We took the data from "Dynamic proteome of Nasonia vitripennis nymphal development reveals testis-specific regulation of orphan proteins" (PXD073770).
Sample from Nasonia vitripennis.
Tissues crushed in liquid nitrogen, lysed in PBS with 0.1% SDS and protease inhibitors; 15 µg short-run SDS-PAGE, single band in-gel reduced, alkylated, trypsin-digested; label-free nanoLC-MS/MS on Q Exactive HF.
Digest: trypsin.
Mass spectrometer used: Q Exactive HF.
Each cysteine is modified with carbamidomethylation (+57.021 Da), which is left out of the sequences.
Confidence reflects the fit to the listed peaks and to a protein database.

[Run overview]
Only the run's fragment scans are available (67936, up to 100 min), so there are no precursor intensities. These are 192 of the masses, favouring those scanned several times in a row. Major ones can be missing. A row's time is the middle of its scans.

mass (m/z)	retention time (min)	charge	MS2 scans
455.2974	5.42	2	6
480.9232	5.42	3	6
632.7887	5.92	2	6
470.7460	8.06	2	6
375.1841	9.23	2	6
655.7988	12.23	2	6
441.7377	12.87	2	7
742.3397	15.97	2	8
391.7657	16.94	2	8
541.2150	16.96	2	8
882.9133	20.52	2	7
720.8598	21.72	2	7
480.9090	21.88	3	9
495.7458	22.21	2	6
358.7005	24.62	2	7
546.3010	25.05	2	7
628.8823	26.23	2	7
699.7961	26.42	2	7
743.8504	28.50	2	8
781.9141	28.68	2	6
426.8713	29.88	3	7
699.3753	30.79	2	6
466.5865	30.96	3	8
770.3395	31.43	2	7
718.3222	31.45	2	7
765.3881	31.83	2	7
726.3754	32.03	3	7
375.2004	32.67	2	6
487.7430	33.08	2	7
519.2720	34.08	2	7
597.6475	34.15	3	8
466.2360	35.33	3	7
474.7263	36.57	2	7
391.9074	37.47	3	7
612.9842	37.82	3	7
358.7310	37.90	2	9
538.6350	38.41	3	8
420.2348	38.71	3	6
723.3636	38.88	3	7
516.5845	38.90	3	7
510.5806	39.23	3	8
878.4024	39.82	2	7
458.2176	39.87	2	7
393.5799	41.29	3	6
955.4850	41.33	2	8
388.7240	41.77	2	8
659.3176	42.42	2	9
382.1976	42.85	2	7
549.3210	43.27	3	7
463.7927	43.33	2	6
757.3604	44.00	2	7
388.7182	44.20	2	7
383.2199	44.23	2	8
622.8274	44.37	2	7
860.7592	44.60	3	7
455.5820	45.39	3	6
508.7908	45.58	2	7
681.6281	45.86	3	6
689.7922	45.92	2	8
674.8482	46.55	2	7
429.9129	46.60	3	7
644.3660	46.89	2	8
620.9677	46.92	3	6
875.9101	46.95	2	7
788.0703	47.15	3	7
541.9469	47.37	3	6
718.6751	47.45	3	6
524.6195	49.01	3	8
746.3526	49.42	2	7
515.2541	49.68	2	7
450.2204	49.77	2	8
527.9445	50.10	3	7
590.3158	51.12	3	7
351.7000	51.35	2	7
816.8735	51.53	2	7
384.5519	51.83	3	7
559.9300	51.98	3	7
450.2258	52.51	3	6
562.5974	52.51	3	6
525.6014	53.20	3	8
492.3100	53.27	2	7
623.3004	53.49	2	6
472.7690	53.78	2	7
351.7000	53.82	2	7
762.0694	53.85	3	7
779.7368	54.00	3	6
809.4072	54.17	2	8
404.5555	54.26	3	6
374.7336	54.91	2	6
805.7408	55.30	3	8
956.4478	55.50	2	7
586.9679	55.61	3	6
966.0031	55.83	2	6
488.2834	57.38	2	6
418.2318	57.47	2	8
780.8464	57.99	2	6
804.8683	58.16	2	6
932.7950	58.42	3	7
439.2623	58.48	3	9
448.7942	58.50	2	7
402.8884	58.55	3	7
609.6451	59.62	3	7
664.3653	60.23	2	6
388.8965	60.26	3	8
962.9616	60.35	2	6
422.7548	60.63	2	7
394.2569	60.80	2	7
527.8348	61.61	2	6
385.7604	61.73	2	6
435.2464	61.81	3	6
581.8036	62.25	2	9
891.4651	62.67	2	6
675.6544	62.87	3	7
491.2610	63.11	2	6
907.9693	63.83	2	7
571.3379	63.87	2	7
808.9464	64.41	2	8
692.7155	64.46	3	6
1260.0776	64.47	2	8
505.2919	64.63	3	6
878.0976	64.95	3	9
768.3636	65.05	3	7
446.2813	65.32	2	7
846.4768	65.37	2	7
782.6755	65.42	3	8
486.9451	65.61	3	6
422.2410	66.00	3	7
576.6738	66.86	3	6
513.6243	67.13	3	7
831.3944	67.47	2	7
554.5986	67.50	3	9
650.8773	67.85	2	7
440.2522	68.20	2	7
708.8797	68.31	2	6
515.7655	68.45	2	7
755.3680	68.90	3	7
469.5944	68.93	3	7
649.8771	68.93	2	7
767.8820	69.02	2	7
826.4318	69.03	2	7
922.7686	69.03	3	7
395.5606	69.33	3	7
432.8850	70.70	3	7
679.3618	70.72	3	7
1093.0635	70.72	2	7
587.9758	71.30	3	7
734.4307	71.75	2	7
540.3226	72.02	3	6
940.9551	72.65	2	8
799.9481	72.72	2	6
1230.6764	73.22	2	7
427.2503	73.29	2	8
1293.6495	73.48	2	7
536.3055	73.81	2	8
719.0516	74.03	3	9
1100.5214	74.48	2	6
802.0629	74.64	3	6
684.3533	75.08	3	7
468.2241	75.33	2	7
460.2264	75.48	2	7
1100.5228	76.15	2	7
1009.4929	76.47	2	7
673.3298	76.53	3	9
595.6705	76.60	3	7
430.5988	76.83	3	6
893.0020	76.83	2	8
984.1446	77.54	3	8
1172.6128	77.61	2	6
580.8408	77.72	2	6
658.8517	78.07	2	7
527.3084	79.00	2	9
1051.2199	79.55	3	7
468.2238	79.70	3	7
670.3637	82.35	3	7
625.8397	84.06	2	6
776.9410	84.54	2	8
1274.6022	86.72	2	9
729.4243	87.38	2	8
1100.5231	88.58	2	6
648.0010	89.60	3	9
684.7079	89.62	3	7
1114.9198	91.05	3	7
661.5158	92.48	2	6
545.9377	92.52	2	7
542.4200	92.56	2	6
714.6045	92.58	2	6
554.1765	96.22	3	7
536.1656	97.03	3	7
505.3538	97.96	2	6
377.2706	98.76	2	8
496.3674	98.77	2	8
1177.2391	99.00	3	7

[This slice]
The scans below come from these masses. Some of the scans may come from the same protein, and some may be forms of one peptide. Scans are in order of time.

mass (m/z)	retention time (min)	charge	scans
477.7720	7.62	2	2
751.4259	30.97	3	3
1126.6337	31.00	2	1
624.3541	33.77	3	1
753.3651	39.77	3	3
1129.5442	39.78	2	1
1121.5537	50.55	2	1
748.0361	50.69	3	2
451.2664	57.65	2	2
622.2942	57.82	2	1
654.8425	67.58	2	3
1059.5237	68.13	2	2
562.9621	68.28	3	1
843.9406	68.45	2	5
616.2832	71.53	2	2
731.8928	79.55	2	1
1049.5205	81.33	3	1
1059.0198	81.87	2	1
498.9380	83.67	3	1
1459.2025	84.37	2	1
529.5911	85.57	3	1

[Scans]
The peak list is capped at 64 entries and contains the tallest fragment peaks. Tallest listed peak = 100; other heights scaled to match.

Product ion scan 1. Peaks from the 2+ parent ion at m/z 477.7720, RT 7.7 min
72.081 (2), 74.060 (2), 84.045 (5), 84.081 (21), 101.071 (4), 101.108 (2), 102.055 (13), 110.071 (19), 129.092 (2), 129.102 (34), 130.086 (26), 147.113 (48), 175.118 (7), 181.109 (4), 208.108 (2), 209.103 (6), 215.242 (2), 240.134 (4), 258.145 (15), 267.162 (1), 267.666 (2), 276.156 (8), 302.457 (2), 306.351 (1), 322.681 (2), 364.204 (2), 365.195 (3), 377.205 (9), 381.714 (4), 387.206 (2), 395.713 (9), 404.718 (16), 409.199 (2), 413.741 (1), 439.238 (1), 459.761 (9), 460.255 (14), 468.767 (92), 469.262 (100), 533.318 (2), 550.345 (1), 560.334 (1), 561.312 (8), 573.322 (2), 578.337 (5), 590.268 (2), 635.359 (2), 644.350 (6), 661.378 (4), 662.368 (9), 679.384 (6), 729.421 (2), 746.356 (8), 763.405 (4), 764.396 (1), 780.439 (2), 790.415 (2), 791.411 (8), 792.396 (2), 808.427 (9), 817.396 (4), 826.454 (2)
Candidate: QPRPVTEK, 99%
From: H(+)-transporting two-sector ATPase (100121100, A0A7M7GEF0)
Ion assignments: 469.262 (precursor-NH3++), 468.767 (precursor-H2O++), 147.113 (y1), 129.102 (y1-H2O), 130.086 (y1-NH3), 84.081 (immonium K-NH3), 404.718 (b7++), 258.145 (y2-H2O), 102.055 (immonium E), 377.205 (y3), 395.713 (b7-H2O++), 662.368 (b6-NH3), 808.427 (b7), 561.312 (b5-NH3), 276.156 (y2), 791.411 (b7-NH3), 679.384 (b6), 578.337 (b5), 84.045 (immonium E-H2O), 101.071 (a1), 661.378 (b6-H2O), 365.195 (b3-NH3), 208.108 (b2-H2O), 790.415 (b7-H2O), 101.108 (immonium K), 573.322 (y5), 74.060 (immonium T), 72.081 (immonium V), 780.439 (a7), 364.204 (b3-H2O), 729.421 (y6), 560.334 (b5-H2O), 550.345 (a5), 413.741 (y7++)

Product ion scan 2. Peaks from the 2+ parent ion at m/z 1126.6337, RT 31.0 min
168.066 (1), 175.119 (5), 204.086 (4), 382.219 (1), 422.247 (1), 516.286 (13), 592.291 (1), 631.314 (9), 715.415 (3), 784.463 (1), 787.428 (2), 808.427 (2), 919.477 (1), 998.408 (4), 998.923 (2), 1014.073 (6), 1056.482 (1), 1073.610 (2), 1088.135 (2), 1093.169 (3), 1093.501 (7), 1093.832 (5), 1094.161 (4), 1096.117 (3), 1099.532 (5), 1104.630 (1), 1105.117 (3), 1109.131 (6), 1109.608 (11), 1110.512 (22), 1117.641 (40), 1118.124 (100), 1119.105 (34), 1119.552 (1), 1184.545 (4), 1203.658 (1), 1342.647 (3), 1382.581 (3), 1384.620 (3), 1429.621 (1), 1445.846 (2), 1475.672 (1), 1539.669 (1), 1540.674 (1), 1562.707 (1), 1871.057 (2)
Candidate: QPRPVTEKLPANHPLLTGQR, 90%
From: H(+)-transporting two-sector ATPase (100121100, A0A7M7GEF0)
Ion assignments: 1118.124 (precursor-NH3++), 1117.641 (precursor-H2O++), 1014.073 (y18++), 175.119 (y1), 808.427 (b7), 1871.057 (y17), 1203.658 (y11), 382.219 (b3), 784.463 (y7)

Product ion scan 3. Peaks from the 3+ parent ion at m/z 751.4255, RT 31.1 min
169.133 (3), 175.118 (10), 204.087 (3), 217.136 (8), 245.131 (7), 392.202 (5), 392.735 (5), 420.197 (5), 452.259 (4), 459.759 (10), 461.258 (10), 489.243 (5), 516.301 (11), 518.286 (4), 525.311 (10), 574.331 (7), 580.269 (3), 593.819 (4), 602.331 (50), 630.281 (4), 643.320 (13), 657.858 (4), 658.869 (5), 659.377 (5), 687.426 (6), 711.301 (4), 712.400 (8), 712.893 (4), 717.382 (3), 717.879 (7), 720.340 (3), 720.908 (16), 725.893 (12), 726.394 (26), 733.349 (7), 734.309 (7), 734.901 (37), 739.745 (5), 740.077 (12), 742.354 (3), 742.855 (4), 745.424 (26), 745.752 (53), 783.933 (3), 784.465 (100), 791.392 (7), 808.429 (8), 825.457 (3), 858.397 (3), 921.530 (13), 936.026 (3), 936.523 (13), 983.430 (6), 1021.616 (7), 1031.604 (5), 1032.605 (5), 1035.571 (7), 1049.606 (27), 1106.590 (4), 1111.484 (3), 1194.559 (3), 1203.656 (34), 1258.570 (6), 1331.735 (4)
Same neutral mass as scan 2, in a different charge state and at about the same time. The peaks in common include scan 2's b7, y1, y7 and y11.
Candidate: QPRPVTEKLPANHPLLTGQR, 99%
From: H(+)-transporting two-sector ATPase (100121100, A0A7M7GEF0)
Ion assignments: 784.465 (y7), 745.752 (precursor-NH3+++), 602.331 (y11++), 734.901 (b13++), 1203.656 (y11), 1049.606 (b9), 726.394 (b13-NH3++), 745.424 (precursor-H2O+++), 936.523 (b8), 921.530 (y8), 725.893 (b13-H2O++), 516.301 (b9-H2O++), 525.311 (b9++), 459.759 (b8-H2O++), 175.118 (y1), 808.429 (b7), 1035.571 (y9), 1021.616 (a9), 574.331 (y5), 659.377 (y12++ isotope), 1032.605 (b9-H2O isotope), 392.735 (y7++), 658.869 (y12++), 420.197 (internal PANH), 1031.604 (b9-H2O), 593.819 (y11-NH3++), 518.286 (y9++), 1331.735 (b12), 452.259 (y8-H2O++), 657.858 (b12-NH3++), 936.026 (y17++)

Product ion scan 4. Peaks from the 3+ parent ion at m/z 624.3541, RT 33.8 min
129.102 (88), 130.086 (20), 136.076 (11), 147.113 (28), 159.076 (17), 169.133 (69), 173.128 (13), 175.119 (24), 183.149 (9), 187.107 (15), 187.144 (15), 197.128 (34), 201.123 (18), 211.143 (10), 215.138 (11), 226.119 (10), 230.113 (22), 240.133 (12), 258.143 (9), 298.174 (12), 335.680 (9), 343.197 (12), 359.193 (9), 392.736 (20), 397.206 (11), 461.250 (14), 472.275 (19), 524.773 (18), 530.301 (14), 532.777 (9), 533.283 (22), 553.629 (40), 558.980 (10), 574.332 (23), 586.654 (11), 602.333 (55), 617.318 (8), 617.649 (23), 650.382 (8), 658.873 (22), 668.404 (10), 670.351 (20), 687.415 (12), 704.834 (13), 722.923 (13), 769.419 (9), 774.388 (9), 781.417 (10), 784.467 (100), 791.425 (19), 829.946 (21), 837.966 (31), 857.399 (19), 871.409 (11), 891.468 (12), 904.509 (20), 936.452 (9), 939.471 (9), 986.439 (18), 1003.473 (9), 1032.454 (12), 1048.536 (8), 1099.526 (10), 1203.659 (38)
Against scan 2, this peptide measures about 381.21 Da lighter. The peaks in common include scan 2's y1, y7 and y11.
Candidate: PVTEKLPANHPLLTGQR, 99%
From: H(+)-transporting two-sector ATPase (100121100, A0A7M7GEF0)
Ion assignments: 784.467 (y7), 169.133 (a2), 602.333 (y11++), 1203.659 (y11), 197.128 (b2), 837.966 (y15++), 175.119 (y1), 574.332 (y5), 658.873 (y12++), 392.736 (y7++), 472.275 (internal TEKL), 201.123 (internal VT), 159.076 (internal TG), 187.144 (internal LT-CO), 461.250 (y4), 722.923 (y13++), 173.128 (internal VT-CO), 240.133 (internal EK-H2O), 298.174 (b3), 687.415 (y6), 215.138 (internal LT), 558.980 (y15+++), 668.404 (b6), 211.143 (internal LP), 183.149 (internal LP-CO), 258.143 (internal EK), 359.193 (internal TEK), 650.382 (b6-H2O)

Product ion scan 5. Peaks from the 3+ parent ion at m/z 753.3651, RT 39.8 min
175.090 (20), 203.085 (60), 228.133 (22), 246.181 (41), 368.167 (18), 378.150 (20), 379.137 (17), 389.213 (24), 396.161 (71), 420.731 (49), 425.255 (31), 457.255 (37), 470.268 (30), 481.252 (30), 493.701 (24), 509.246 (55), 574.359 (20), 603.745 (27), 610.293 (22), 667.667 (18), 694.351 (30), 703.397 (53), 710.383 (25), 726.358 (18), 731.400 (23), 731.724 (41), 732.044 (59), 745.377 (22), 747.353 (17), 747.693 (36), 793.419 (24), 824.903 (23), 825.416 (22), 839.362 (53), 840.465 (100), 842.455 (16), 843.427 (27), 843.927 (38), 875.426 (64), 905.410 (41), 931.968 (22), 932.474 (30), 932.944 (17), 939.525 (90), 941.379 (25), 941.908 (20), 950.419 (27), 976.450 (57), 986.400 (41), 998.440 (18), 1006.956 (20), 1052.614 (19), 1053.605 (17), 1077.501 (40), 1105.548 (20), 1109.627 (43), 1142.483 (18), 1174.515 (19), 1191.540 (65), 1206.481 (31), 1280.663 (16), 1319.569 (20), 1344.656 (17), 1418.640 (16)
Candidate: NGSHITGGDM[Oxidation]YGIVHENTLVK, 99%
From: H(+)-transporting two-sector ATPase (100121100, A0A7M7GEF0)
Ion assignments: 840.465 (y7), 939.525 (y8), 396.161 (b4), 875.426 (y16++), 509.246 (b5), 703.397 (y6), 839.362 (b9), 420.731 (y7++), 1109.627 (y10), 986.400 (b10), 246.181 (y2), 843.927 (y16-CH4SO++ isotope), 747.693 (precursor-NH3+++), 1206.481 (b12), 470.268 (y8++), 481.252 (a5), 932.474 (y17++ isotope), 950.419 (b18++), 603.745 (b12++), 843.427 (y16-CH4SO++), 493.701 (b10++), 824.903 (y15++), 931.968 (y17++), 610.293 (b6), 378.150 (b4-H2O), 1006.956 (b19++), 1319.569 (b13), 574.359 (y5), 941.908 (b18-NH3++), 1052.614 (y9), 998.440 (b19-NH3++), 368.167 (a4), 1142.483 (b12-CH4SO), 379.137 (b4-NH3), 1418.640 (b14)
Likely interfering peptide: MAINTACNELNQK, charge 2, m/z 753.86; its peaks: 203.085 (b2), 389.213 (y3), 905.410 (y7), 976.450 (y8), 1077.501 (y9), 1191.540 (y10)

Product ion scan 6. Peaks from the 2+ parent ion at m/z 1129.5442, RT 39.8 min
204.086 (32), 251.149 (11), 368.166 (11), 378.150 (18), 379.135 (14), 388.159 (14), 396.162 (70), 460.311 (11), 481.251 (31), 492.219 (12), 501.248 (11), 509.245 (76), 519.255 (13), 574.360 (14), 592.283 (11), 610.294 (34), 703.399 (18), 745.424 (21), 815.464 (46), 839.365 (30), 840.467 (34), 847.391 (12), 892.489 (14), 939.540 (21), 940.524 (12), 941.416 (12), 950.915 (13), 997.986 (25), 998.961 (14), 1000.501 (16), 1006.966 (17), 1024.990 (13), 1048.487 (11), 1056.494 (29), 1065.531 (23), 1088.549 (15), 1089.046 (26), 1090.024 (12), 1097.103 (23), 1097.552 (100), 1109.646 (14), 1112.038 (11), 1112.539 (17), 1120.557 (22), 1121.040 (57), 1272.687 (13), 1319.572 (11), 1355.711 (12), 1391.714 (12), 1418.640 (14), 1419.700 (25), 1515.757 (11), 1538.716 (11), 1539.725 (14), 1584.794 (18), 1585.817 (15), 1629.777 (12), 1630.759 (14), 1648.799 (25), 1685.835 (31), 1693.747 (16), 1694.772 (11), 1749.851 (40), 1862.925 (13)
The same neutral mass as scan 5, at another charge and at about the same time. The peaks in common include that scan's b9, b13, b14, b19++, y5, y6, y7 and y10.
Candidate: NGSHITGGDM[Oxidation]YGIVHENTLVK, 99%
From: H(+)-transporting two-sector ATPase (100121100, A0A7M7GEF0)
Ion assignments: 1097.552 (precursor-CH4SO++), 509.245 (b5), 396.162 (b4), 1121.040 (precursor-NH3++), 1749.851 (y16), 840.467 (y7), 610.294 (b6), 481.251 (a5), 839.365 (b9), 1056.494 (b20++), 1648.799 (y15), 1120.557 (precursor-H2O++), 703.399 (y6), 1584.794 (y15-CH4SO), 378.150 (b4-H2O), 1006.966 (b19++), 1000.501 (y18++), 379.135 (b4-NH3), 1418.640 (b14), 574.360 (y5), 1109.646 (y10), 1272.687 (y11), 1862.925 (y17), 492.219 (b5-NH3), 941.416 (b18-H2O++), 1319.572 (b13), 592.283 (b6-H2O), 368.166 (a4), 251.149 (internal HI), 460.311 (y4)

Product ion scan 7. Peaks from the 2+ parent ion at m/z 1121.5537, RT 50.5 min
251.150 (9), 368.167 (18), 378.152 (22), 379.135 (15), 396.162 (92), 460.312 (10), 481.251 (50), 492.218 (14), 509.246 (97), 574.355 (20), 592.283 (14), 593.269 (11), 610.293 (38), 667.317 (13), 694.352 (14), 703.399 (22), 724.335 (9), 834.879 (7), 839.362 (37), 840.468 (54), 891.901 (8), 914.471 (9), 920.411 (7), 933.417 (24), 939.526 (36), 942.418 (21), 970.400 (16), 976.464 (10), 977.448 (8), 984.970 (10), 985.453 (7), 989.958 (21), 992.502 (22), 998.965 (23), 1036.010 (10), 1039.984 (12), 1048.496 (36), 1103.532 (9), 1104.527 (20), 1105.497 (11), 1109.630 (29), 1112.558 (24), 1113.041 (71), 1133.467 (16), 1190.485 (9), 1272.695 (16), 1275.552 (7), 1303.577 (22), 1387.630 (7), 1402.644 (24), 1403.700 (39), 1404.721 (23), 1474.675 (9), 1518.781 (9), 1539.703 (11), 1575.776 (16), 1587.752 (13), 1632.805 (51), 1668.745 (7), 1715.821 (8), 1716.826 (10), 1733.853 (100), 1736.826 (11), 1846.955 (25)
Compared with scan 5, the neutral mass is about 15.98 Da lighter. Shared peaks include scan 5's b4, b5, b6, b9, y5, y6, y8 and y10. Shifted by that mass, divided by the ion's charge: that scan's b10 to 970.400, b12 to 1190.485, b13 to 1303.577, b14 to 1402.644, b18++ to 942.418.
Candidate: NGSHITGGDMYGIVHENTLVK, 99%
From: H(+)-transporting two-sector ATPase (100121100, A0A7M7GEF0)
Ion assignments: 1733.853 (y16), 509.246 (b5), 396.162 (b4), 1113.041 (precursor-NH3++), 1632.805 (y15), 481.251 (a5), 610.293 (b6), 839.362 (b9), 1048.496 (b20++), 939.526 (y8), 1109.630 (y10), 1402.644 (b14), 933.417 (b18-H2O++), 998.965 (b19++), 378.152 (b4-H2O), 703.399 (y6), 1303.577 (b13), 992.502 (y18++), 942.418 (b18++), 989.958 (b19-H2O++), 574.355 (y5), 368.167 (a4), 1133.467 (b11), 970.400 (b10), 1575.776 (y14), 1272.695 (y11), 379.135 (b4-NH3), 592.283 (b6-H2O), 492.218 (b5-NH3), 667.317 (b7), 1039.984 (b20-NH3++), 1539.703 (b15), 593.269 (b6-NH3), 460.312 (y4), 1036.010 (y19++), 1716.826 (y16-NH3), 251.150 (internal HI), 1190.485 (b12), 724.335 (b8), 891.901 (b17++), 834.879 (b16++), 1668.745 (b16)

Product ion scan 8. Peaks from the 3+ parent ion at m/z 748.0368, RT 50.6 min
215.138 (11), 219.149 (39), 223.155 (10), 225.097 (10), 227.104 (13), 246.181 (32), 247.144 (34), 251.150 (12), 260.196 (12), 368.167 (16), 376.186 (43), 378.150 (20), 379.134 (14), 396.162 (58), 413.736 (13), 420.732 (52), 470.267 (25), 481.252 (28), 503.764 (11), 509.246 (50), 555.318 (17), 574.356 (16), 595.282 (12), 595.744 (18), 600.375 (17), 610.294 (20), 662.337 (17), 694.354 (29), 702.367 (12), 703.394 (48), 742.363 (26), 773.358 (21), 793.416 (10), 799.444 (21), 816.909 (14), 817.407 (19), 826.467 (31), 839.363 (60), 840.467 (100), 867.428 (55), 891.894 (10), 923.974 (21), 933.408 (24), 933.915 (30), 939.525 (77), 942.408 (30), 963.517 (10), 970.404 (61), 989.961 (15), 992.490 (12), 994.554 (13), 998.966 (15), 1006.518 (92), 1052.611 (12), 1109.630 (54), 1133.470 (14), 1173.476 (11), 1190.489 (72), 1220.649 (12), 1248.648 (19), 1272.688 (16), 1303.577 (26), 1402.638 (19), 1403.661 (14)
The same neutral mass as scan 7, in a different charge state and at about the same time. Recurring here: that scan's b17++, b19++, y5, y6, y8, y10, y11 and y18++.
Candidate: NGSHITGGDMYGIVHENTLVK, 99%
From: H(+)-transporting two-sector ATPase (100121100, A0A7M7GEF0)
Ion assignments: 840.467 (y7), 939.525 (y8), 1190.489 (b12), 970.404 (b10), 839.363 (b9), 396.162 (b4), 867.428 (y16++), 1109.630 (y10), 420.732 (y7++), 509.246 (b5), 703.394 (y6), 246.181 (y2), 933.915 (b18-NH3++), 942.408 (a10), 481.252 (a5), 742.363 (precursor-NH3+++), 1303.577 (b13), 470.267 (y8++), 933.408 (b18-H2O++), 923.974 (y17++), 378.150 (b4-H2O), 610.294 (b6), 1402.638 (b14), 817.407 (y15++ isotope), 595.744 (b12++), 555.318 (y10++), 368.167 (a4), 574.356 (y5), 1272.688 (y11), 998.966 (b19++), 989.961 (b19-H2O++), 816.909 (y15++), 1133.470 (b11), 379.134 (b4-NH3), 1052.611 (y9), 251.150 (internal HI), 702.367 (y12++), 992.490 (y18++), 215.138 (internal IT), 891.894 (b17++), 225.097 (internal SH), 223.155 (internal HI-CO)

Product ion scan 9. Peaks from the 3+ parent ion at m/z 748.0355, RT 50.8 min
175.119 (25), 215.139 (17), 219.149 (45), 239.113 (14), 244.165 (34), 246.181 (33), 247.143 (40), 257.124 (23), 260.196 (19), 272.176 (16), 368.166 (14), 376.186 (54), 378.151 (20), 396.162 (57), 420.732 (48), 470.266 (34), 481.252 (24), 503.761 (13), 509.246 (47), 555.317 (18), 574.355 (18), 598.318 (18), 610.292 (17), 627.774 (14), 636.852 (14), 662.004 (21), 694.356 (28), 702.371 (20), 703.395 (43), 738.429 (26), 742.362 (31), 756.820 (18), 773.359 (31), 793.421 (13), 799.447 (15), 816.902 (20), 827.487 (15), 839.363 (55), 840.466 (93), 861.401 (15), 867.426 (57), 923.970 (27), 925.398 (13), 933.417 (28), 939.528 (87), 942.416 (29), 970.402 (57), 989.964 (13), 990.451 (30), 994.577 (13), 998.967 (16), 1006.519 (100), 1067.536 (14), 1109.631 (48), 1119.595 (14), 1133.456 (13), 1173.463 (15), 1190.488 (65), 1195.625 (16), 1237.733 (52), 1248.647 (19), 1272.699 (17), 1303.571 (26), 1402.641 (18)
Same precursor as scan 8 and at about the same time. The peaks in common include scan 8's y8++, y10, y10++, y11, y12++, y15++, y16++ and y17++.
Candidate: NGSHITGGDMYGIVHENTLVK, 99%
From: H(+)-transporting two-sector ATPase (100121100, A0A7M7GEF0)
Ion assignments: 939.528 (y8), 1190.488 (b12), 867.426 (y16++), 396.162 (b4), 970.402 (b10), 839.363 (b9), 1109.631 (y10), 420.732 (y7++), 509.246 (b5), 703.395 (y6), 470.266 (y8++), 246.181 (y2), 742.362 (precursor-NH3+++), 990.451 (b19-NH3++), 942.416 (b18++), 933.417 (b18-H2O++), 923.970 (y17++), 1303.571 (b13), 481.252 (a5), 662.004 (y18+++), 378.151 (b4-H2O), 702.371 (y12++), 816.902 (y15++), 555.317 (y10++), 1402.641 (b14), 574.355 (y5), 1272.699 (y11), 610.292 (b6), 215.139 (internal IT), 998.967 (b19++), 1173.463 (b12-NH3), 368.166 (a4), 636.852 (y11++), 989.964 (b19-H2O++), 1133.456 (b11)

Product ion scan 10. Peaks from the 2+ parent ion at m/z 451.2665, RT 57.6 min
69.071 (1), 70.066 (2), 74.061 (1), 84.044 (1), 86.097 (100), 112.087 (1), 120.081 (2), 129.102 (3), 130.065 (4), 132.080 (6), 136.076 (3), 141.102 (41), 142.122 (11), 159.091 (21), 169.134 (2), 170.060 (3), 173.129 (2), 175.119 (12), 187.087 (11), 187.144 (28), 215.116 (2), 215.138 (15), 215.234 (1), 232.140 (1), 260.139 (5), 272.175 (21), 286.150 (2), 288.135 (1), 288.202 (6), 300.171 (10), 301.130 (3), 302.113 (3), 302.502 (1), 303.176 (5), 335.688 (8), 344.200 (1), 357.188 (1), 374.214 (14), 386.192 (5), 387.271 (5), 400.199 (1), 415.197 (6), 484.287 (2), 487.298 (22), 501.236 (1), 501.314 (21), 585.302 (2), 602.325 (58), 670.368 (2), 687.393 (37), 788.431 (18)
Candidate: ITWNVIR, 99%
From: H(+)-transporting two-sector ATPase (100121100, A0A7M7GEF0)
Ion assignments: 86.097 (immonium L/I), 687.393 (y5), 187.144 (a2), 501.314 (y4), 159.091 (immonium W), 215.138 (b2), 175.119 (y1), 335.688 (y5-NH3++), 288.202 (y2), 260.139 (internal TW-CO), 387.271 (y3), 301.130 (internal WN), 484.287 (y4-NH3), 670.368 (y5-NH3), 288.135 (internal TW), 344.200 (y5++), 74.061 (immonium T), 112.087 (immonium R-NH3), 400.199 (internal WNV)
Likely interfering peptide: LWDLAAGR, charge 2, m/z 451.25; its peaks: 232.140 (y2), 300.171 (b2), 303.176 (y3), 374.214 (y4), 415.197 (b3), 487.298 (y5), 602.325 (y6)

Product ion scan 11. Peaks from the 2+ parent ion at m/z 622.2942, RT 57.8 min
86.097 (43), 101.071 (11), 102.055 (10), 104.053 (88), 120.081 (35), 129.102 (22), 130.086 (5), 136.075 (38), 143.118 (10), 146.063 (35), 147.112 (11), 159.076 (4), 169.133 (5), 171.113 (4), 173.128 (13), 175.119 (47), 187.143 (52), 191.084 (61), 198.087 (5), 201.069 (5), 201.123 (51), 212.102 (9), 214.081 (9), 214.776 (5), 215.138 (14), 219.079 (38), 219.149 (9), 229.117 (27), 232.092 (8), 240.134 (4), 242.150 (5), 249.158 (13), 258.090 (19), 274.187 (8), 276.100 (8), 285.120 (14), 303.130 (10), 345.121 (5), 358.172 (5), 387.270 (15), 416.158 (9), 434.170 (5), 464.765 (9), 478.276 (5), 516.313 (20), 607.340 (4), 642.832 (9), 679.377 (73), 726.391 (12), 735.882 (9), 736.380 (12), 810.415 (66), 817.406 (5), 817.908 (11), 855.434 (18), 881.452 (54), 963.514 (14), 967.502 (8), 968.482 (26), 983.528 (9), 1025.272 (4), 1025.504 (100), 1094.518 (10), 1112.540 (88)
Candidate: MSGSAMYELVR, 99%
From: H(+)-transporting two-sector ATPase (100121100, A0A7M7GEF0)
Ion assignments: 1025.504 (y9), 104.053 (immonium M), 1112.540 (y10), 679.377 (y5), 810.415 (y6), 191.084 (a2), 881.452 (y7), 175.119 (y1), 86.097 (immonium L/I), 219.079 (b2), 136.075 (immonium Y), 968.482 (y8), 516.313 (y4), 258.090 (b3-H2O), 387.270 (y3), 303.130 (internal SGSA), 1094.518 (y10-H2O), 102.055 (immonium E), 214.081 (internal SGS-H2O), 416.158 (b5-H2O), 274.187 (y2), 232.092 (internal SGS), 276.100 (b3), 434.170 (b5), 201.069 (b2-H2O), 345.121 (b4-H2O), 159.076 (internal SA)

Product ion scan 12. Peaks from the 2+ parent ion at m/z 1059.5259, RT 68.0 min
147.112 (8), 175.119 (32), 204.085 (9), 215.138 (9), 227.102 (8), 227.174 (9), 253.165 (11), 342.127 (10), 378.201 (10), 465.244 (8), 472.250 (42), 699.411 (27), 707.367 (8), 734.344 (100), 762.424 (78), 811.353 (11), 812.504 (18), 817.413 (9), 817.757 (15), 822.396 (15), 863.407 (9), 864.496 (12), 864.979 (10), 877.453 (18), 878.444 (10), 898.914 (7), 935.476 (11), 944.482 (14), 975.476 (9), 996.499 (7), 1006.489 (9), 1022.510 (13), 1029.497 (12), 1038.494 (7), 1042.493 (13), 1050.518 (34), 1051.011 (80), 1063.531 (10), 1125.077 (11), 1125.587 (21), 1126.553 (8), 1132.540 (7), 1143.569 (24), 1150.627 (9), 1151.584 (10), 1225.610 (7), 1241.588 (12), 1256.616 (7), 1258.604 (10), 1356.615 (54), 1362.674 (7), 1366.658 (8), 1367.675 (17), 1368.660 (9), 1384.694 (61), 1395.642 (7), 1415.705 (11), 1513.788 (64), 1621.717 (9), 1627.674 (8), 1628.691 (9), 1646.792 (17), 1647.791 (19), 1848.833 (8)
Candidate: IRSDFDQLHEDIQQAFR, 99%
From: H(+)-transporting two-sector ATPase (100121100, A0A7M7GEF0)
Ion assignments: 734.344 (b6), 1051.011 (precursor-NH3++), 762.424 (y6), 1384.694 (y11), 1356.615 (b11), 472.250 (b4), 1050.518 (precursor-H2O++), 175.119 (y1), 1143.569 (y9), 1647.791 (y13 isotope), 877.453 (y7), 1646.792 (y13), 1367.675 (y11-NH3), 1241.588 (b10), 253.165 (b2-NH3), 1006.489 (y8), 863.407 (b14++), 975.476 (b8), 1848.833 (y15), 1256.616 (y10), 898.914 (b15++)

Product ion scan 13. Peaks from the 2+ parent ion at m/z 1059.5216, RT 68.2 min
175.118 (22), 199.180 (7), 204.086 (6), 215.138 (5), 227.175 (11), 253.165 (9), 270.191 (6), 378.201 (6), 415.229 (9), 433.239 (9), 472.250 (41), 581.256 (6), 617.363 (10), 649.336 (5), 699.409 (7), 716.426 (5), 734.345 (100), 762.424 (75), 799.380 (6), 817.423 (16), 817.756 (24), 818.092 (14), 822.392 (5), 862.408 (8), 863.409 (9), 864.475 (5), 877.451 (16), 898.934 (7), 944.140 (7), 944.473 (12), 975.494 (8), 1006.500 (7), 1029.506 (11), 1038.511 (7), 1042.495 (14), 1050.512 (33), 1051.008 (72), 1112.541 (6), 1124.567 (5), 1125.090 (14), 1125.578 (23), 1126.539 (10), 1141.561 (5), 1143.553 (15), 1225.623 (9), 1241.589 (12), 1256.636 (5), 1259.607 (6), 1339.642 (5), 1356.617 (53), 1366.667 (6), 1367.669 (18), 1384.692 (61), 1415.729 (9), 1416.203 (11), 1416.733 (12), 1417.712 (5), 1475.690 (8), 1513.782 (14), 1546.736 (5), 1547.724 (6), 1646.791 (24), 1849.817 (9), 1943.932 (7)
The same precursor as scan 12 and at about the same time. The peaks in common include that scan's y1, y6, y7, y8, y9, y10, y11 and y13.
Candidate: IRSDFDQLHEDIQQAFR, 99%
From: H(+)-transporting two-sector ATPase (100121100, A0A7M7GEF0)
Ion assignments: 734.345 (b6), 762.424 (y6), 1051.008 (precursor-NH3++), 1384.692 (y11), 1356.617 (b11), 472.250 (b4), 1050.512 (precursor-H2O++), 1646.791 (y13), 175.118 (y1), 1367.669 (y11-NH3), 877.451 (y7), 1143.553 (y9), 1241.589 (b10), 253.165 (b2-NH3), 863.409 (b14++), 975.494 (b8), 862.408 (b7), 898.934 (b15++), 1006.500 (y8), 1943.932 (b16), 1112.541 (b9), 270.191 (b2), 799.380 (b13++), 1256.636 (y10), 649.336 (y5)

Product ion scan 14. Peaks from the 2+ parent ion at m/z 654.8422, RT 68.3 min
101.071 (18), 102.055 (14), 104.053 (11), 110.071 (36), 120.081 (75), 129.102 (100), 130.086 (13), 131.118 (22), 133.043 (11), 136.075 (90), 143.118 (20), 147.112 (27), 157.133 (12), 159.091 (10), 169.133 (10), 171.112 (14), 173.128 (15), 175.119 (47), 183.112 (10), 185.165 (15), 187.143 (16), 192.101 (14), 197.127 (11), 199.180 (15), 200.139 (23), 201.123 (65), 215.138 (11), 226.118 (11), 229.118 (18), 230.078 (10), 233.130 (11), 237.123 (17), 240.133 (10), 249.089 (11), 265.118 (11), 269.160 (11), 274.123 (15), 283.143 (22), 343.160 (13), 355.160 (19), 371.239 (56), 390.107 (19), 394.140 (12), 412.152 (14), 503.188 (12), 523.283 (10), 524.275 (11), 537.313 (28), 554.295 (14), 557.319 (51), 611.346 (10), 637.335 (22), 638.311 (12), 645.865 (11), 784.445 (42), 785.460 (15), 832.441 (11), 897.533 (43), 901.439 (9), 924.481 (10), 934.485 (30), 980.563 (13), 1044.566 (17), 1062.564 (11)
Candidate: YTM[Oxidation]LQVWPVR, 99%
From: H(+)-transporting two-sector ATPase (100121100, A0A7M7GEF0)
Ion assignments: 136.075 (immonium Y), 371.239 (y3), 557.319 (y4), 175.119 (y1), 897.533 (y7), 784.445 (y6), 101.071 (immonium Q), 1044.566 (y8), 237.123 (a2), 412.152 (b3), 980.563 (y8-CH4SO), 394.140 (b3-H2O), 104.053 (immonium M), 265.118 (b2), 159.091 (immonium W)

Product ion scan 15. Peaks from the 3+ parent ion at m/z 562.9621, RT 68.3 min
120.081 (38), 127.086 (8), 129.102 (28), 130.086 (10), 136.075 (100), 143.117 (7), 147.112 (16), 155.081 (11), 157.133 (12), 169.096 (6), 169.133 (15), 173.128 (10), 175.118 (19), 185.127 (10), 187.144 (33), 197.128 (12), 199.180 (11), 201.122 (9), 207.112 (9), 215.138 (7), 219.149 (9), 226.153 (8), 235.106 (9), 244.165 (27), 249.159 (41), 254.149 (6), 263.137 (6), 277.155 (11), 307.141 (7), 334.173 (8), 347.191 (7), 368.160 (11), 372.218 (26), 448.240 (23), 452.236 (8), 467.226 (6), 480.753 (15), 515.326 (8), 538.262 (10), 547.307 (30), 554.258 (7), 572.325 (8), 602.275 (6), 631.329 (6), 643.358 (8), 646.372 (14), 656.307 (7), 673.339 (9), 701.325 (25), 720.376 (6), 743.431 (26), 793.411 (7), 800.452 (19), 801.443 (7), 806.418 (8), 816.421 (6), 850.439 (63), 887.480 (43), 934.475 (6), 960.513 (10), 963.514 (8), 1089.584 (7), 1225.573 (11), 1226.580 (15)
Candidate: FGYVYAVSGPVVTAEK, 99%
From: H(+)-transporting two-sector ATPase (100121100, A0A7M7GEF0)
Ion assignments: 136.075 (immonium Y), 887.480 (y9), 120.081 (immonium F), 547.307 (y5), 129.102 (y1-H2O), 743.431 (y7), 372.218 (y7++), 701.325 (b6), 448.240 (y4), 800.452 (y8), 147.112 (y1), 646.372 (y6), 368.160 (b3), 130.086 (y1-NH3), 334.173 (internal VYA), 347.191 (y3), 254.149 (internal GPV), 467.226 (b4)

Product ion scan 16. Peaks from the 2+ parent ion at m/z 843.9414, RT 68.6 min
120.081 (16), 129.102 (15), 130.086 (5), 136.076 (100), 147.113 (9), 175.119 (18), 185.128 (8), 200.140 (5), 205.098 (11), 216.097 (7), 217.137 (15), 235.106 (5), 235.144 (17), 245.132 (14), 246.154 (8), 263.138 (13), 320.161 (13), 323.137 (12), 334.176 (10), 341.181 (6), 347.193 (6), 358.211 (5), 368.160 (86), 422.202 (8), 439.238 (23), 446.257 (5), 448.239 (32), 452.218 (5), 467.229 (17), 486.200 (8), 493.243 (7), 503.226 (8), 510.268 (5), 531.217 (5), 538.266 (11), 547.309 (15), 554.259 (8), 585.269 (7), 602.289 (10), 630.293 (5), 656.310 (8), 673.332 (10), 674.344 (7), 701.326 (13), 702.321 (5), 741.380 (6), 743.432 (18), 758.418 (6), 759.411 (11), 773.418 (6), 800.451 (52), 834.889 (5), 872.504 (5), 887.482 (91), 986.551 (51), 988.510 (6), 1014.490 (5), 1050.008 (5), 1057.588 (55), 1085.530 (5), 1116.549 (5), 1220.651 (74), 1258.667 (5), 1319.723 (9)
The same neutral mass as scan 15, at another charge and at about the same time. Recurring here: that scan's b6, y1, y3, y4, y5, y7, y8 and y9.
Candidate: FGYVYAVSGPVVTAEK, 99%
From: H(+)-transporting two-sector ATPase (100121100, A0A7M7GEF0)
Ion assignments: 136.076 (immonium Y), 887.482 (y9), 368.160 (b3), 1220.651 (y12), 1057.588 (y11), 800.451 (y8), 986.551 (y10), 448.239 (y4), 439.238 (a4), 743.432 (y7), 467.229 (b4), 235.144 (internal YV-CO), 120.081 (immonium F), 547.309 (y5), 129.102 (y1-H2O), 320.161 (internal GYV), 263.138 (internal YV), 701.326 (b6), 205.098 (b2), 673.332 (a6), 334.176 (internal VYA), 1319.723 (y13), 147.113 (y1), 347.193 (y3), 341.181 (internal VSGP), 130.086 (y1-NH3), 630.293 (b5), 235.106 (internal YA)

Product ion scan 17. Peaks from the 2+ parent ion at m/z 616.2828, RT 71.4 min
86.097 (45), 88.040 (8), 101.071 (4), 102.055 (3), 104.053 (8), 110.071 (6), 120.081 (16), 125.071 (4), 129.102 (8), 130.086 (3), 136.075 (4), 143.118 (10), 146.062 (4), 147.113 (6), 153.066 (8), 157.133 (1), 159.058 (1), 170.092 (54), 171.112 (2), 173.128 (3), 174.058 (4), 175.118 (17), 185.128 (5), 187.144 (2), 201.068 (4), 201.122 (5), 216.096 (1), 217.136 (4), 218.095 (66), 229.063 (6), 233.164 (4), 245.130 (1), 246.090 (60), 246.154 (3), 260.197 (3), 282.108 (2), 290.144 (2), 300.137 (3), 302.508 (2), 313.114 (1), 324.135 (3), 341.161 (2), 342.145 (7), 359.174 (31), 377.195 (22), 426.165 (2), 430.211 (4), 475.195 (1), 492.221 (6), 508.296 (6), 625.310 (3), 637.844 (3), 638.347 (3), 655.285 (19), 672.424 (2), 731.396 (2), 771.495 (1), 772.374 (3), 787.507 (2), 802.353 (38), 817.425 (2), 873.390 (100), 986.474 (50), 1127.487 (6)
Candidate: NMIAFYDMAR, 99%
From: H(+)-transporting two-sector ATPase (100121100, A0A7M7GEF0)
Ion assignments: 873.390 (y7), 218.095 (a2), 246.090 (b2), 986.474 (y8), 86.097 (immonium L/I), 802.353 (y6), 359.174 (b3), 377.195 (y3), 655.285 (y5), 175.118 (y1), 120.081 (immonium F), 104.053 (immonium M), 88.040 (immonium D), 342.145 (b3-NH3), 229.063 (b2-NH3), 492.221 (y4), 185.128 (internal IA), 217.136 (internal MI-CO), 430.211 (b4), 136.075 (immonium Y), 246.154 (y2), 341.161 (b3-H2O), 426.165 (internal FYD), 157.133 (internal IA-CO), 245.130 (internal MI), 475.195 (y4-NH3)

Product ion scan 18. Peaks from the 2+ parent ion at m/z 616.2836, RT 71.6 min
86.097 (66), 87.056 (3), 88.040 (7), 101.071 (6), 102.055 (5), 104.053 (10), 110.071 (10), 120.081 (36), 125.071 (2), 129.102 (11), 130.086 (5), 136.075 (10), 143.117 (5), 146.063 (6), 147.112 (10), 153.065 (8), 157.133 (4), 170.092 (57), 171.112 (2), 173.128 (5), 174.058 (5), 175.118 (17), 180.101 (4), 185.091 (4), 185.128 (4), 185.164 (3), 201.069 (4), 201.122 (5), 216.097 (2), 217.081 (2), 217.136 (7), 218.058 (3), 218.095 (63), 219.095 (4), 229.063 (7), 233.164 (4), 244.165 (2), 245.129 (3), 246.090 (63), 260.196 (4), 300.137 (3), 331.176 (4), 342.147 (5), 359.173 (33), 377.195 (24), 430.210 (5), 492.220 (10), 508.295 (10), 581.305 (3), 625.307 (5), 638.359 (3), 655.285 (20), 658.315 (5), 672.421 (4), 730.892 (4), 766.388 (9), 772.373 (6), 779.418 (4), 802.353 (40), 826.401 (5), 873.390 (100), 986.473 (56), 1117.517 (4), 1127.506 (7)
Same precursor as scan 17 and at about the same time. Shared peaks include that scan's b4, y1, y3, y4, y5, y6, y7 and y8.
Candidate: NMIAFYDMAR, 99%
From: H(+)-transporting two-sector ATPase (100121100, A0A7M7GEF0)
Ion assignments: 873.390 (y7), 86.097 (immonium L/I), 246.090 (b2), 218.095 (a2), 986.473 (y8), 802.353 (y6), 120.081 (immonium F), 359.173 (b3), 377.195 (y3), 655.285 (y5), 175.118 (y1), 104.053 (immonium M), 136.075 (immonium Y), 492.220 (y4), 217.136 (internal MI-CO), 88.040 (immonium D), 229.063 (b2-NH3), 342.147 (b3-NH3), 430.210 (b4), 185.128 (internal IA), 157.133 (internal IA-CO), 331.176 (a3), 1117.517 (y9), 87.056 (a1), 245.129 (internal MI)

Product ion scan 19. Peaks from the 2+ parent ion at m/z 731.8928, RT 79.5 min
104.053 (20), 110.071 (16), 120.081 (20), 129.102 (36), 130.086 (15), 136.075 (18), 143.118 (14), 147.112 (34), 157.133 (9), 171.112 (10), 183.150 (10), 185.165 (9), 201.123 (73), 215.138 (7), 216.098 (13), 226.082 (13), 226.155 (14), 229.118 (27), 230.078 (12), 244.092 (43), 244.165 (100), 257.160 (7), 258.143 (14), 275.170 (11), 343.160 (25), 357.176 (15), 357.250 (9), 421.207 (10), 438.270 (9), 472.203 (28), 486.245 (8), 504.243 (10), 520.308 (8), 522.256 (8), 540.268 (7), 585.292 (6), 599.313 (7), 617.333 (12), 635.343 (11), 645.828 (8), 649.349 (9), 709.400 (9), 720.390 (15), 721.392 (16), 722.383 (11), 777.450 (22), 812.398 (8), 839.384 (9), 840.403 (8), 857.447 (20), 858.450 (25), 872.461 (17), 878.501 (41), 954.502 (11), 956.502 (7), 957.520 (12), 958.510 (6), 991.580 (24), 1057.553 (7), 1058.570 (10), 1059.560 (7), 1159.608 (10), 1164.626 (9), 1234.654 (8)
Candidate: DINELTGSIYIPK, 99%
From: H(+)-transporting two-sector ATPase (100121100, A0A7M7GEF0)
Ion assignments: 244.165 (y2), 201.123 (a2), 244.092 (internal NE), 878.501 (y8), 129.102 (y1-H2O), 147.112 (y1), 472.203 (b4), 229.118 (b2), 343.160 (b3), 991.580 (y9), 777.450 (y7), 136.075 (immonium Y), 130.086 (y1-NH3), 357.176 (internal INE), 258.143 (internal GSI), 226.155 (y2-H2O), 216.098 (internal NE-CO), 226.082 (internal NE-H2O), 421.207 (internal GSIY), 357.250 (y3), 520.308 (y4), 215.138 (internal LT), 585.292 (b5)

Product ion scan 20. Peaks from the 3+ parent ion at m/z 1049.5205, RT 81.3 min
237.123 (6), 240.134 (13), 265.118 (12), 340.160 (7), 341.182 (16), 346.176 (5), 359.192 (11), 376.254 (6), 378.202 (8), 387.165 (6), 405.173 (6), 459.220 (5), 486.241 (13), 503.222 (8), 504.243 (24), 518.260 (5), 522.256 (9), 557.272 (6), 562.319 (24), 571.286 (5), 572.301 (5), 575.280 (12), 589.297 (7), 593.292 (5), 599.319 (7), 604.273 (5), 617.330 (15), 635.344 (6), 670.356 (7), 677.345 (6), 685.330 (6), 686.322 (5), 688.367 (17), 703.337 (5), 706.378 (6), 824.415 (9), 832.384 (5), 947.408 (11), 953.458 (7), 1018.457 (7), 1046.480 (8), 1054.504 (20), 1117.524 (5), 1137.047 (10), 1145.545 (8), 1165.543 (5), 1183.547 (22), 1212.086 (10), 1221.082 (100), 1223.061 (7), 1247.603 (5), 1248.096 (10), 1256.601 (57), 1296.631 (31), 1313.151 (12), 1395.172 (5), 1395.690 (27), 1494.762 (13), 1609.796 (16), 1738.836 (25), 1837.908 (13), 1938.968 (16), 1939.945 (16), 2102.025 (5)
Candidate: GTVTYIAPAGNYTVEDVVLETEFDGEKTK, 99%
From: H(+)-transporting two-sector ATPase (100121100, A0A7M7GEF0)
Ion assignments: 1221.082 (y22++), 1256.601 (y23++), 1296.631 (y11), 1395.690 (y12), 1738.836 (y15), 562.319 (y5), 504.243 (b5-H2O), 1183.547 (y10), 1054.504 (y9), 688.367 (b7-H2O), 1609.796 (y14), 341.182 (b4-H2O), 1938.968 (y17), 617.330 (b6-H2O), 1494.762 (y13), 1837.908 (y16), 240.134 (b3-H2O), 265.118 (internal TY), 1313.151 (y24++), 359.192 (b4), 1137.047 (y20++), 1212.086 (y22-H2O++), 1248.096 (y23-NH3++), 824.415 (y7), 522.256 (b5), 503.222 (internal PAGNY), 378.202 (internal TYI), 340.160 (internal PAGN), 953.458 (y8), 376.254 (y3), 706.378 (b7), 237.123 (internal TY-CO), 677.345 (y6), 635.344 (b6), 2102.025 (y18), 604.273 (internal PAGNYT), 1247.603 (y23-H2O++), 1165.543 (y10-H2O)

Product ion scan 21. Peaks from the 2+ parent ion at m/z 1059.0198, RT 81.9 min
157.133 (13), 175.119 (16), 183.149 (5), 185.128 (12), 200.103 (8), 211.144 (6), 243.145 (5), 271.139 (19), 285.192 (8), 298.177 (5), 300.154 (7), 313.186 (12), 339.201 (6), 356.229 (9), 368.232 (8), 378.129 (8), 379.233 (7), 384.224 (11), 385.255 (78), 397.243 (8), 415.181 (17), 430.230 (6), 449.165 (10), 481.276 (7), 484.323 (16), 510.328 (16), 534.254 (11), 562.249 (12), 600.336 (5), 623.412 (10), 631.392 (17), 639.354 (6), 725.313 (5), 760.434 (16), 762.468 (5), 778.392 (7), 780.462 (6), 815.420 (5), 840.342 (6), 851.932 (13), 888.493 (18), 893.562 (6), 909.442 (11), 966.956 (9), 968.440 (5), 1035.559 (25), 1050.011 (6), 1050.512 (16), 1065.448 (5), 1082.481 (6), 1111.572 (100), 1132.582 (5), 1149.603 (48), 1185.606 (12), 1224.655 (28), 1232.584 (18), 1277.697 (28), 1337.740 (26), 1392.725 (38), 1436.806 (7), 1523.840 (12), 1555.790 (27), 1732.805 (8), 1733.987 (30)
Candidate: ALDDFYDKNFQEFVPLR, 99%
From: H(+)-transporting two-sector ATPase (100121100, A0A7M7GEF0)
Ion assignments: 385.255 (y3), 1149.603 (y9), 1392.725 (y11), 1277.697 (y10), 1555.790 (y12), 1035.559 (y8), 888.493 (y7), 415.181 (b4), 631.392 (y5), 760.434 (y6), 175.119 (y1), 484.323 (y4), 1050.512 (precursor-NH3++), 851.932 (y13++), 157.133 (a2), 562.249 (b5), 185.128 (b2), 534.254 (a5), 909.442 (y14++), 966.956 (y15++), 378.129 (internal DDF), 368.232 (y3-NH3), 300.154 (b3), 778.392 (y12++), 1050.011 (precursor-H2O++), 211.144 (internal PL), 840.342 (b7), 639.354 (y10++), 1082.481 (b9), 725.313 (b6), 183.149 (internal PL-CO), 1065.448 (b9-NH3), 968.440 (b8), 1132.582 (y9-NH3), 243.145 (internal KN)

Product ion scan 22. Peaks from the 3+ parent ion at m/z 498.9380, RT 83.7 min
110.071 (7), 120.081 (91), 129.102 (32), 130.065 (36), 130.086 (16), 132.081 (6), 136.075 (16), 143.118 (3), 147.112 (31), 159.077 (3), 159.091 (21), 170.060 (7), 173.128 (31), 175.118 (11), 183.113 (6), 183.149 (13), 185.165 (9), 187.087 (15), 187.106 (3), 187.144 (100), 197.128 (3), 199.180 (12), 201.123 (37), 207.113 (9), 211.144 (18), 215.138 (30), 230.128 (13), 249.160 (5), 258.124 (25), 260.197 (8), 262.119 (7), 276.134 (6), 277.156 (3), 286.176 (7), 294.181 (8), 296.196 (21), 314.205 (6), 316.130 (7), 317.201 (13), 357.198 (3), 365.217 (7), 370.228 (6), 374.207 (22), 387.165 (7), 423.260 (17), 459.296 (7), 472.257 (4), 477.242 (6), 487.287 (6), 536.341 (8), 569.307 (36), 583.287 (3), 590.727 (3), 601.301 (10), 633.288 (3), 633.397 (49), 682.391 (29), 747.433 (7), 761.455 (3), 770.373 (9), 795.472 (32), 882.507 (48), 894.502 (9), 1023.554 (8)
Candidate: TIAWEFNPLYIK, 99%
From: H(+)-transporting two-sector ATPase (100121100, A0A7M7GEF0)
Ion assignments: 187.144 (a2), 120.081 (immonium F), 633.397 (y5), 129.102 (y1-H2O), 147.112 (y1), 215.138 (b2), 258.124 (internal AW), 374.207 (internal PLY), 159.091 (immonium W), 211.144 (internal PL), 423.260 (y3), 130.086 (y1-NH3), 136.075 (immonium Y), 183.149 (internal PL-CO), 317.201 (y5++), 230.128 (internal AW-CO), 601.301 (b5), 894.502 (y7), 260.197 (y2), 1023.554 (y8), 536.341 (y4), 286.176 (b3), 747.433 (y6), 262.119 (internal FN), 387.165 (internal AWE), 316.130 (internal WE), 487.287 (internal PLYI), 249.160 (internal LY-CO), 472.257 (b4), 197.128 (b2-H2O), 583.287 (b5-H2O), 277.156 (internal LY)

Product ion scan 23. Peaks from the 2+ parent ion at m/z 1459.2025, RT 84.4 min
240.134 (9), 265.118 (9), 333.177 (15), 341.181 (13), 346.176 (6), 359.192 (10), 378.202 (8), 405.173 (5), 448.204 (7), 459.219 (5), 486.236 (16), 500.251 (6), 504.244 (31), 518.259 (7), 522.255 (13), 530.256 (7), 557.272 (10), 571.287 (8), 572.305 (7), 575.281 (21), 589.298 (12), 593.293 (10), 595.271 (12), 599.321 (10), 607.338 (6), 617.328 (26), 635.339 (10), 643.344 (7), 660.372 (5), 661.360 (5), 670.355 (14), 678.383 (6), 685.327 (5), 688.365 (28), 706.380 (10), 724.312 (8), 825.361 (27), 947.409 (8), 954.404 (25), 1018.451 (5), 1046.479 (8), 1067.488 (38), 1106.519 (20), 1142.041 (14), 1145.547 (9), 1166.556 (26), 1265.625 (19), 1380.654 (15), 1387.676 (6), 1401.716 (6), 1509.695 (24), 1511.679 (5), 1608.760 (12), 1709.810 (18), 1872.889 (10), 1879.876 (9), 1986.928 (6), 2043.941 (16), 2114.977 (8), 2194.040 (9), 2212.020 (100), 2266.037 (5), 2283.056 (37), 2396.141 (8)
Relative to scan 20, this peptide measures about 229.15 Da lighter. Recurring here: scan 20's b4, b5, b6 and b7. Moved by the same mass: scan 20's y5 to 333.177 (y3 here), y6 to 448.204 (y4 here), y7 to 595.271 (y5 here), y8 to 724.312 (y6 here), y9 to 825.361 (y7 here).
Candidate: GTVTYIAPAGNYTVEDVVLETEFDGEK, 99%
From: H(+)-transporting two-sector ATPase (100121100, A0A7M7GEF0)
Ion assignments: 2212.020 (y20), 1067.488 (y9), 2283.056 (y21), 504.244 (b5-H2O), 688.365 (b7-H2O), 825.361 (y7), 1166.556 (y10), 617.328 (b6-H2O), 954.404 (y8), 1509.695 (y13), 1106.519 (y20++), 1265.625 (y11), 1709.810 (y15), 2043.941 (y18), 333.177 (y3), 1380.654 (y12), 1142.041 (y21++), 522.255 (b5), 341.181 (b4-H2O), 1608.760 (y14), 595.271 (y5), 359.192 (b4), 1872.889 (y16), 706.380 (b7), 635.339 (b6), 265.118 (internal TY), 240.134 (b3-H2O), 724.312 (y6), 378.202 (internal TYI), 2114.977 (y19), 2396.141 (y22), 448.204 (y4), 1986.928 (y17), 678.383 (a7), 2266.037 (y21-NH3)

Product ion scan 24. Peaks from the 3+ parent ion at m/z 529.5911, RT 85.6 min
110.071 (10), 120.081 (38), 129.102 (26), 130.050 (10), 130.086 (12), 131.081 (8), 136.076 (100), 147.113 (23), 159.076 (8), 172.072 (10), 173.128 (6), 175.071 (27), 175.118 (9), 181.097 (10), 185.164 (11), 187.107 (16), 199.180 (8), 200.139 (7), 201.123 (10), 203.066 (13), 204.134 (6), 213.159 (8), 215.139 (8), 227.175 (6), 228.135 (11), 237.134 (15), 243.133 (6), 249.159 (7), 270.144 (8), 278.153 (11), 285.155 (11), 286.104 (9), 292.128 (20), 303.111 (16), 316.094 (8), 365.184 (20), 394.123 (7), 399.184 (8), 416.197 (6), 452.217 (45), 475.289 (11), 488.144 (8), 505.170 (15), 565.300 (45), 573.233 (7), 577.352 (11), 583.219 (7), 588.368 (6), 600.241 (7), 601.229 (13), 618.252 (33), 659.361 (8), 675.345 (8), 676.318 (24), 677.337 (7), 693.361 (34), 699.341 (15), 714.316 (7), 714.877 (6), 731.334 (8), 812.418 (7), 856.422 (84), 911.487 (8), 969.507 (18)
Candidate: DSMGNILYQLSSMK, 99%
From: H(+)-transporting two-sector ATPase (100121100, A0A7M7GEF0)
Ion assignments: 136.076 (immonium Y), 856.422 (y7), 565.300 (y5), 452.217 (y4), 693.361 (y6), 618.252 (b6), 175.071 (a2), 129.102 (y1-H2O), 147.113 (y1), 292.128 (internal YQ), 365.184 (y3), 969.507 (y8), 303.111 (internal MGN), 505.170 (b5), 601.229 (b6-NH3), 203.066 (b2), 130.086 (y1-NH3), 228.135 (internal NI), 285.155 (internal GNI), 278.153 (y2), 172.072 (internal GN), 201.123 (internal LS), 316.094 (b3-H2O), 675.345 (y6-H2O), 731.334 (b7), 199.180 (internal IL-CO), 488.144 (b5-NH3), 200.139 (internal NI-CO), 600.241 (b6-H2O), 714.316 (b7-NH3), 416.197 (internal MGNI), 173.128 (internal LS-CO), 227.175 (internal IL)

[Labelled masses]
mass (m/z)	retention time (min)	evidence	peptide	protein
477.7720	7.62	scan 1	QPRPVTEK	H(+)-transporting two-sector ATPase (A0A7M7GEF0)
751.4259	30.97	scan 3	QPRPVTEKLPANHPLLTGQR	H(+)-transporting two-sector ATPase (A0A7M7GEF0)
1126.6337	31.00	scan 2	QPRPVTEKLPANHPLLTGQR	H(+)-transporting two-sector ATPase (A0A7M7GEF0)
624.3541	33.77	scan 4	PVTEKLPANHPLLTGQR	H(+)-transporting two-sector ATPase (A0A7M7GEF0)
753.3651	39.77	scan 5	NGSHITGGDM[Oxidation]YGIVHENTLVK	H(+)-transporting two-sector ATPase (A0A7M7GEF0)
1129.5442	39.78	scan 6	NGSHITGGDM[Oxidation]YGIVHENTLVK	H(+)-transporting two-sector ATPase (A0A7M7GEF0)
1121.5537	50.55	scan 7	NGSHITGGDMYGIVHENTLVK	H(+)-transporting two-sector ATPase (A0A7M7GEF0)
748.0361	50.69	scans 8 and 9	NGSHITGGDMYGIVHENTLVK	H(+)-transporting two-sector ATPase (A0A7M7GEF0)
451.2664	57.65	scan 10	ITWNVIR	H(+)-transporting two-sector ATPase (A0A7M7GEF0)
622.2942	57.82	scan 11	MSGSAMYELVR	H(+)-transporting two-sector ATPase (A0A7M7GEF0)
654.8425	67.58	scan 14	YTM[Oxidation]LQVWPVR	H(+)-transporting two-sector ATPase (A0A7M7GEF0)
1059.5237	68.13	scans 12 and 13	IRSDFDQLHEDIQQAFR	H(+)-transporting two-sector ATPase (A0A7M7GEF0)
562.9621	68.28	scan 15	FGYVYAVSGPVVTAEK	H(+)-transporting two-sector ATPase (A0A7M7GEF0)
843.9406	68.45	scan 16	FGYVYAVSGPVVTAEK	H(+)-transporting two-sector ATPase (A0A7M7GEF0)
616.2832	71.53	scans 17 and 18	NMIAFYDMAR	H(+)-transporting two-sector ATPase (A0A7M7GEF0)
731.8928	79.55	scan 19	DINELTGSIYIPK	H(+)-transporting two-sector ATPase (A0A7M7GEF0)
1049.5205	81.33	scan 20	GTVTYIAPAGNYTVEDVVLETEFDGEKTK	H(+)-transporting two-sector ATPase (A0A7M7GEF0)
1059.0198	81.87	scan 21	ALDDFYDKNFQEFVPLR	H(+)-transporting two-sector ATPase (A0A7M7GEF0)
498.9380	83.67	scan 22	TIAWEFNPLYIK	H(+)-transporting two-sector ATPase (A0A7M7GEF0)
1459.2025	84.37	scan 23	GTVTYIAPAGNYTVEDVVLETEFDGEK	H(+)-transporting two-sector ATPase (A0A7M7GEF0)
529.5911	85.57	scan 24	DSMGNILYQLSSMK	H(+)-transporting two-sector ATPase (A0A7M7GEF0)

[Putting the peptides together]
- Scans 1, 2, 3, 4, 5, 6, 7, 8, 9, 10, 11, 12, 13, 14, 15, 16, 17, 18, 19, 20, 21, 22, 23 and 24: 16 peptides of H(+)-transporting two-sector ATPase (100121100, A0A7M7GEF0). These scans cover residues 15-41, 105-117, 127-159, 170-228, 456-472, 539-548, 561-581 and 593-609 of its 613 residues.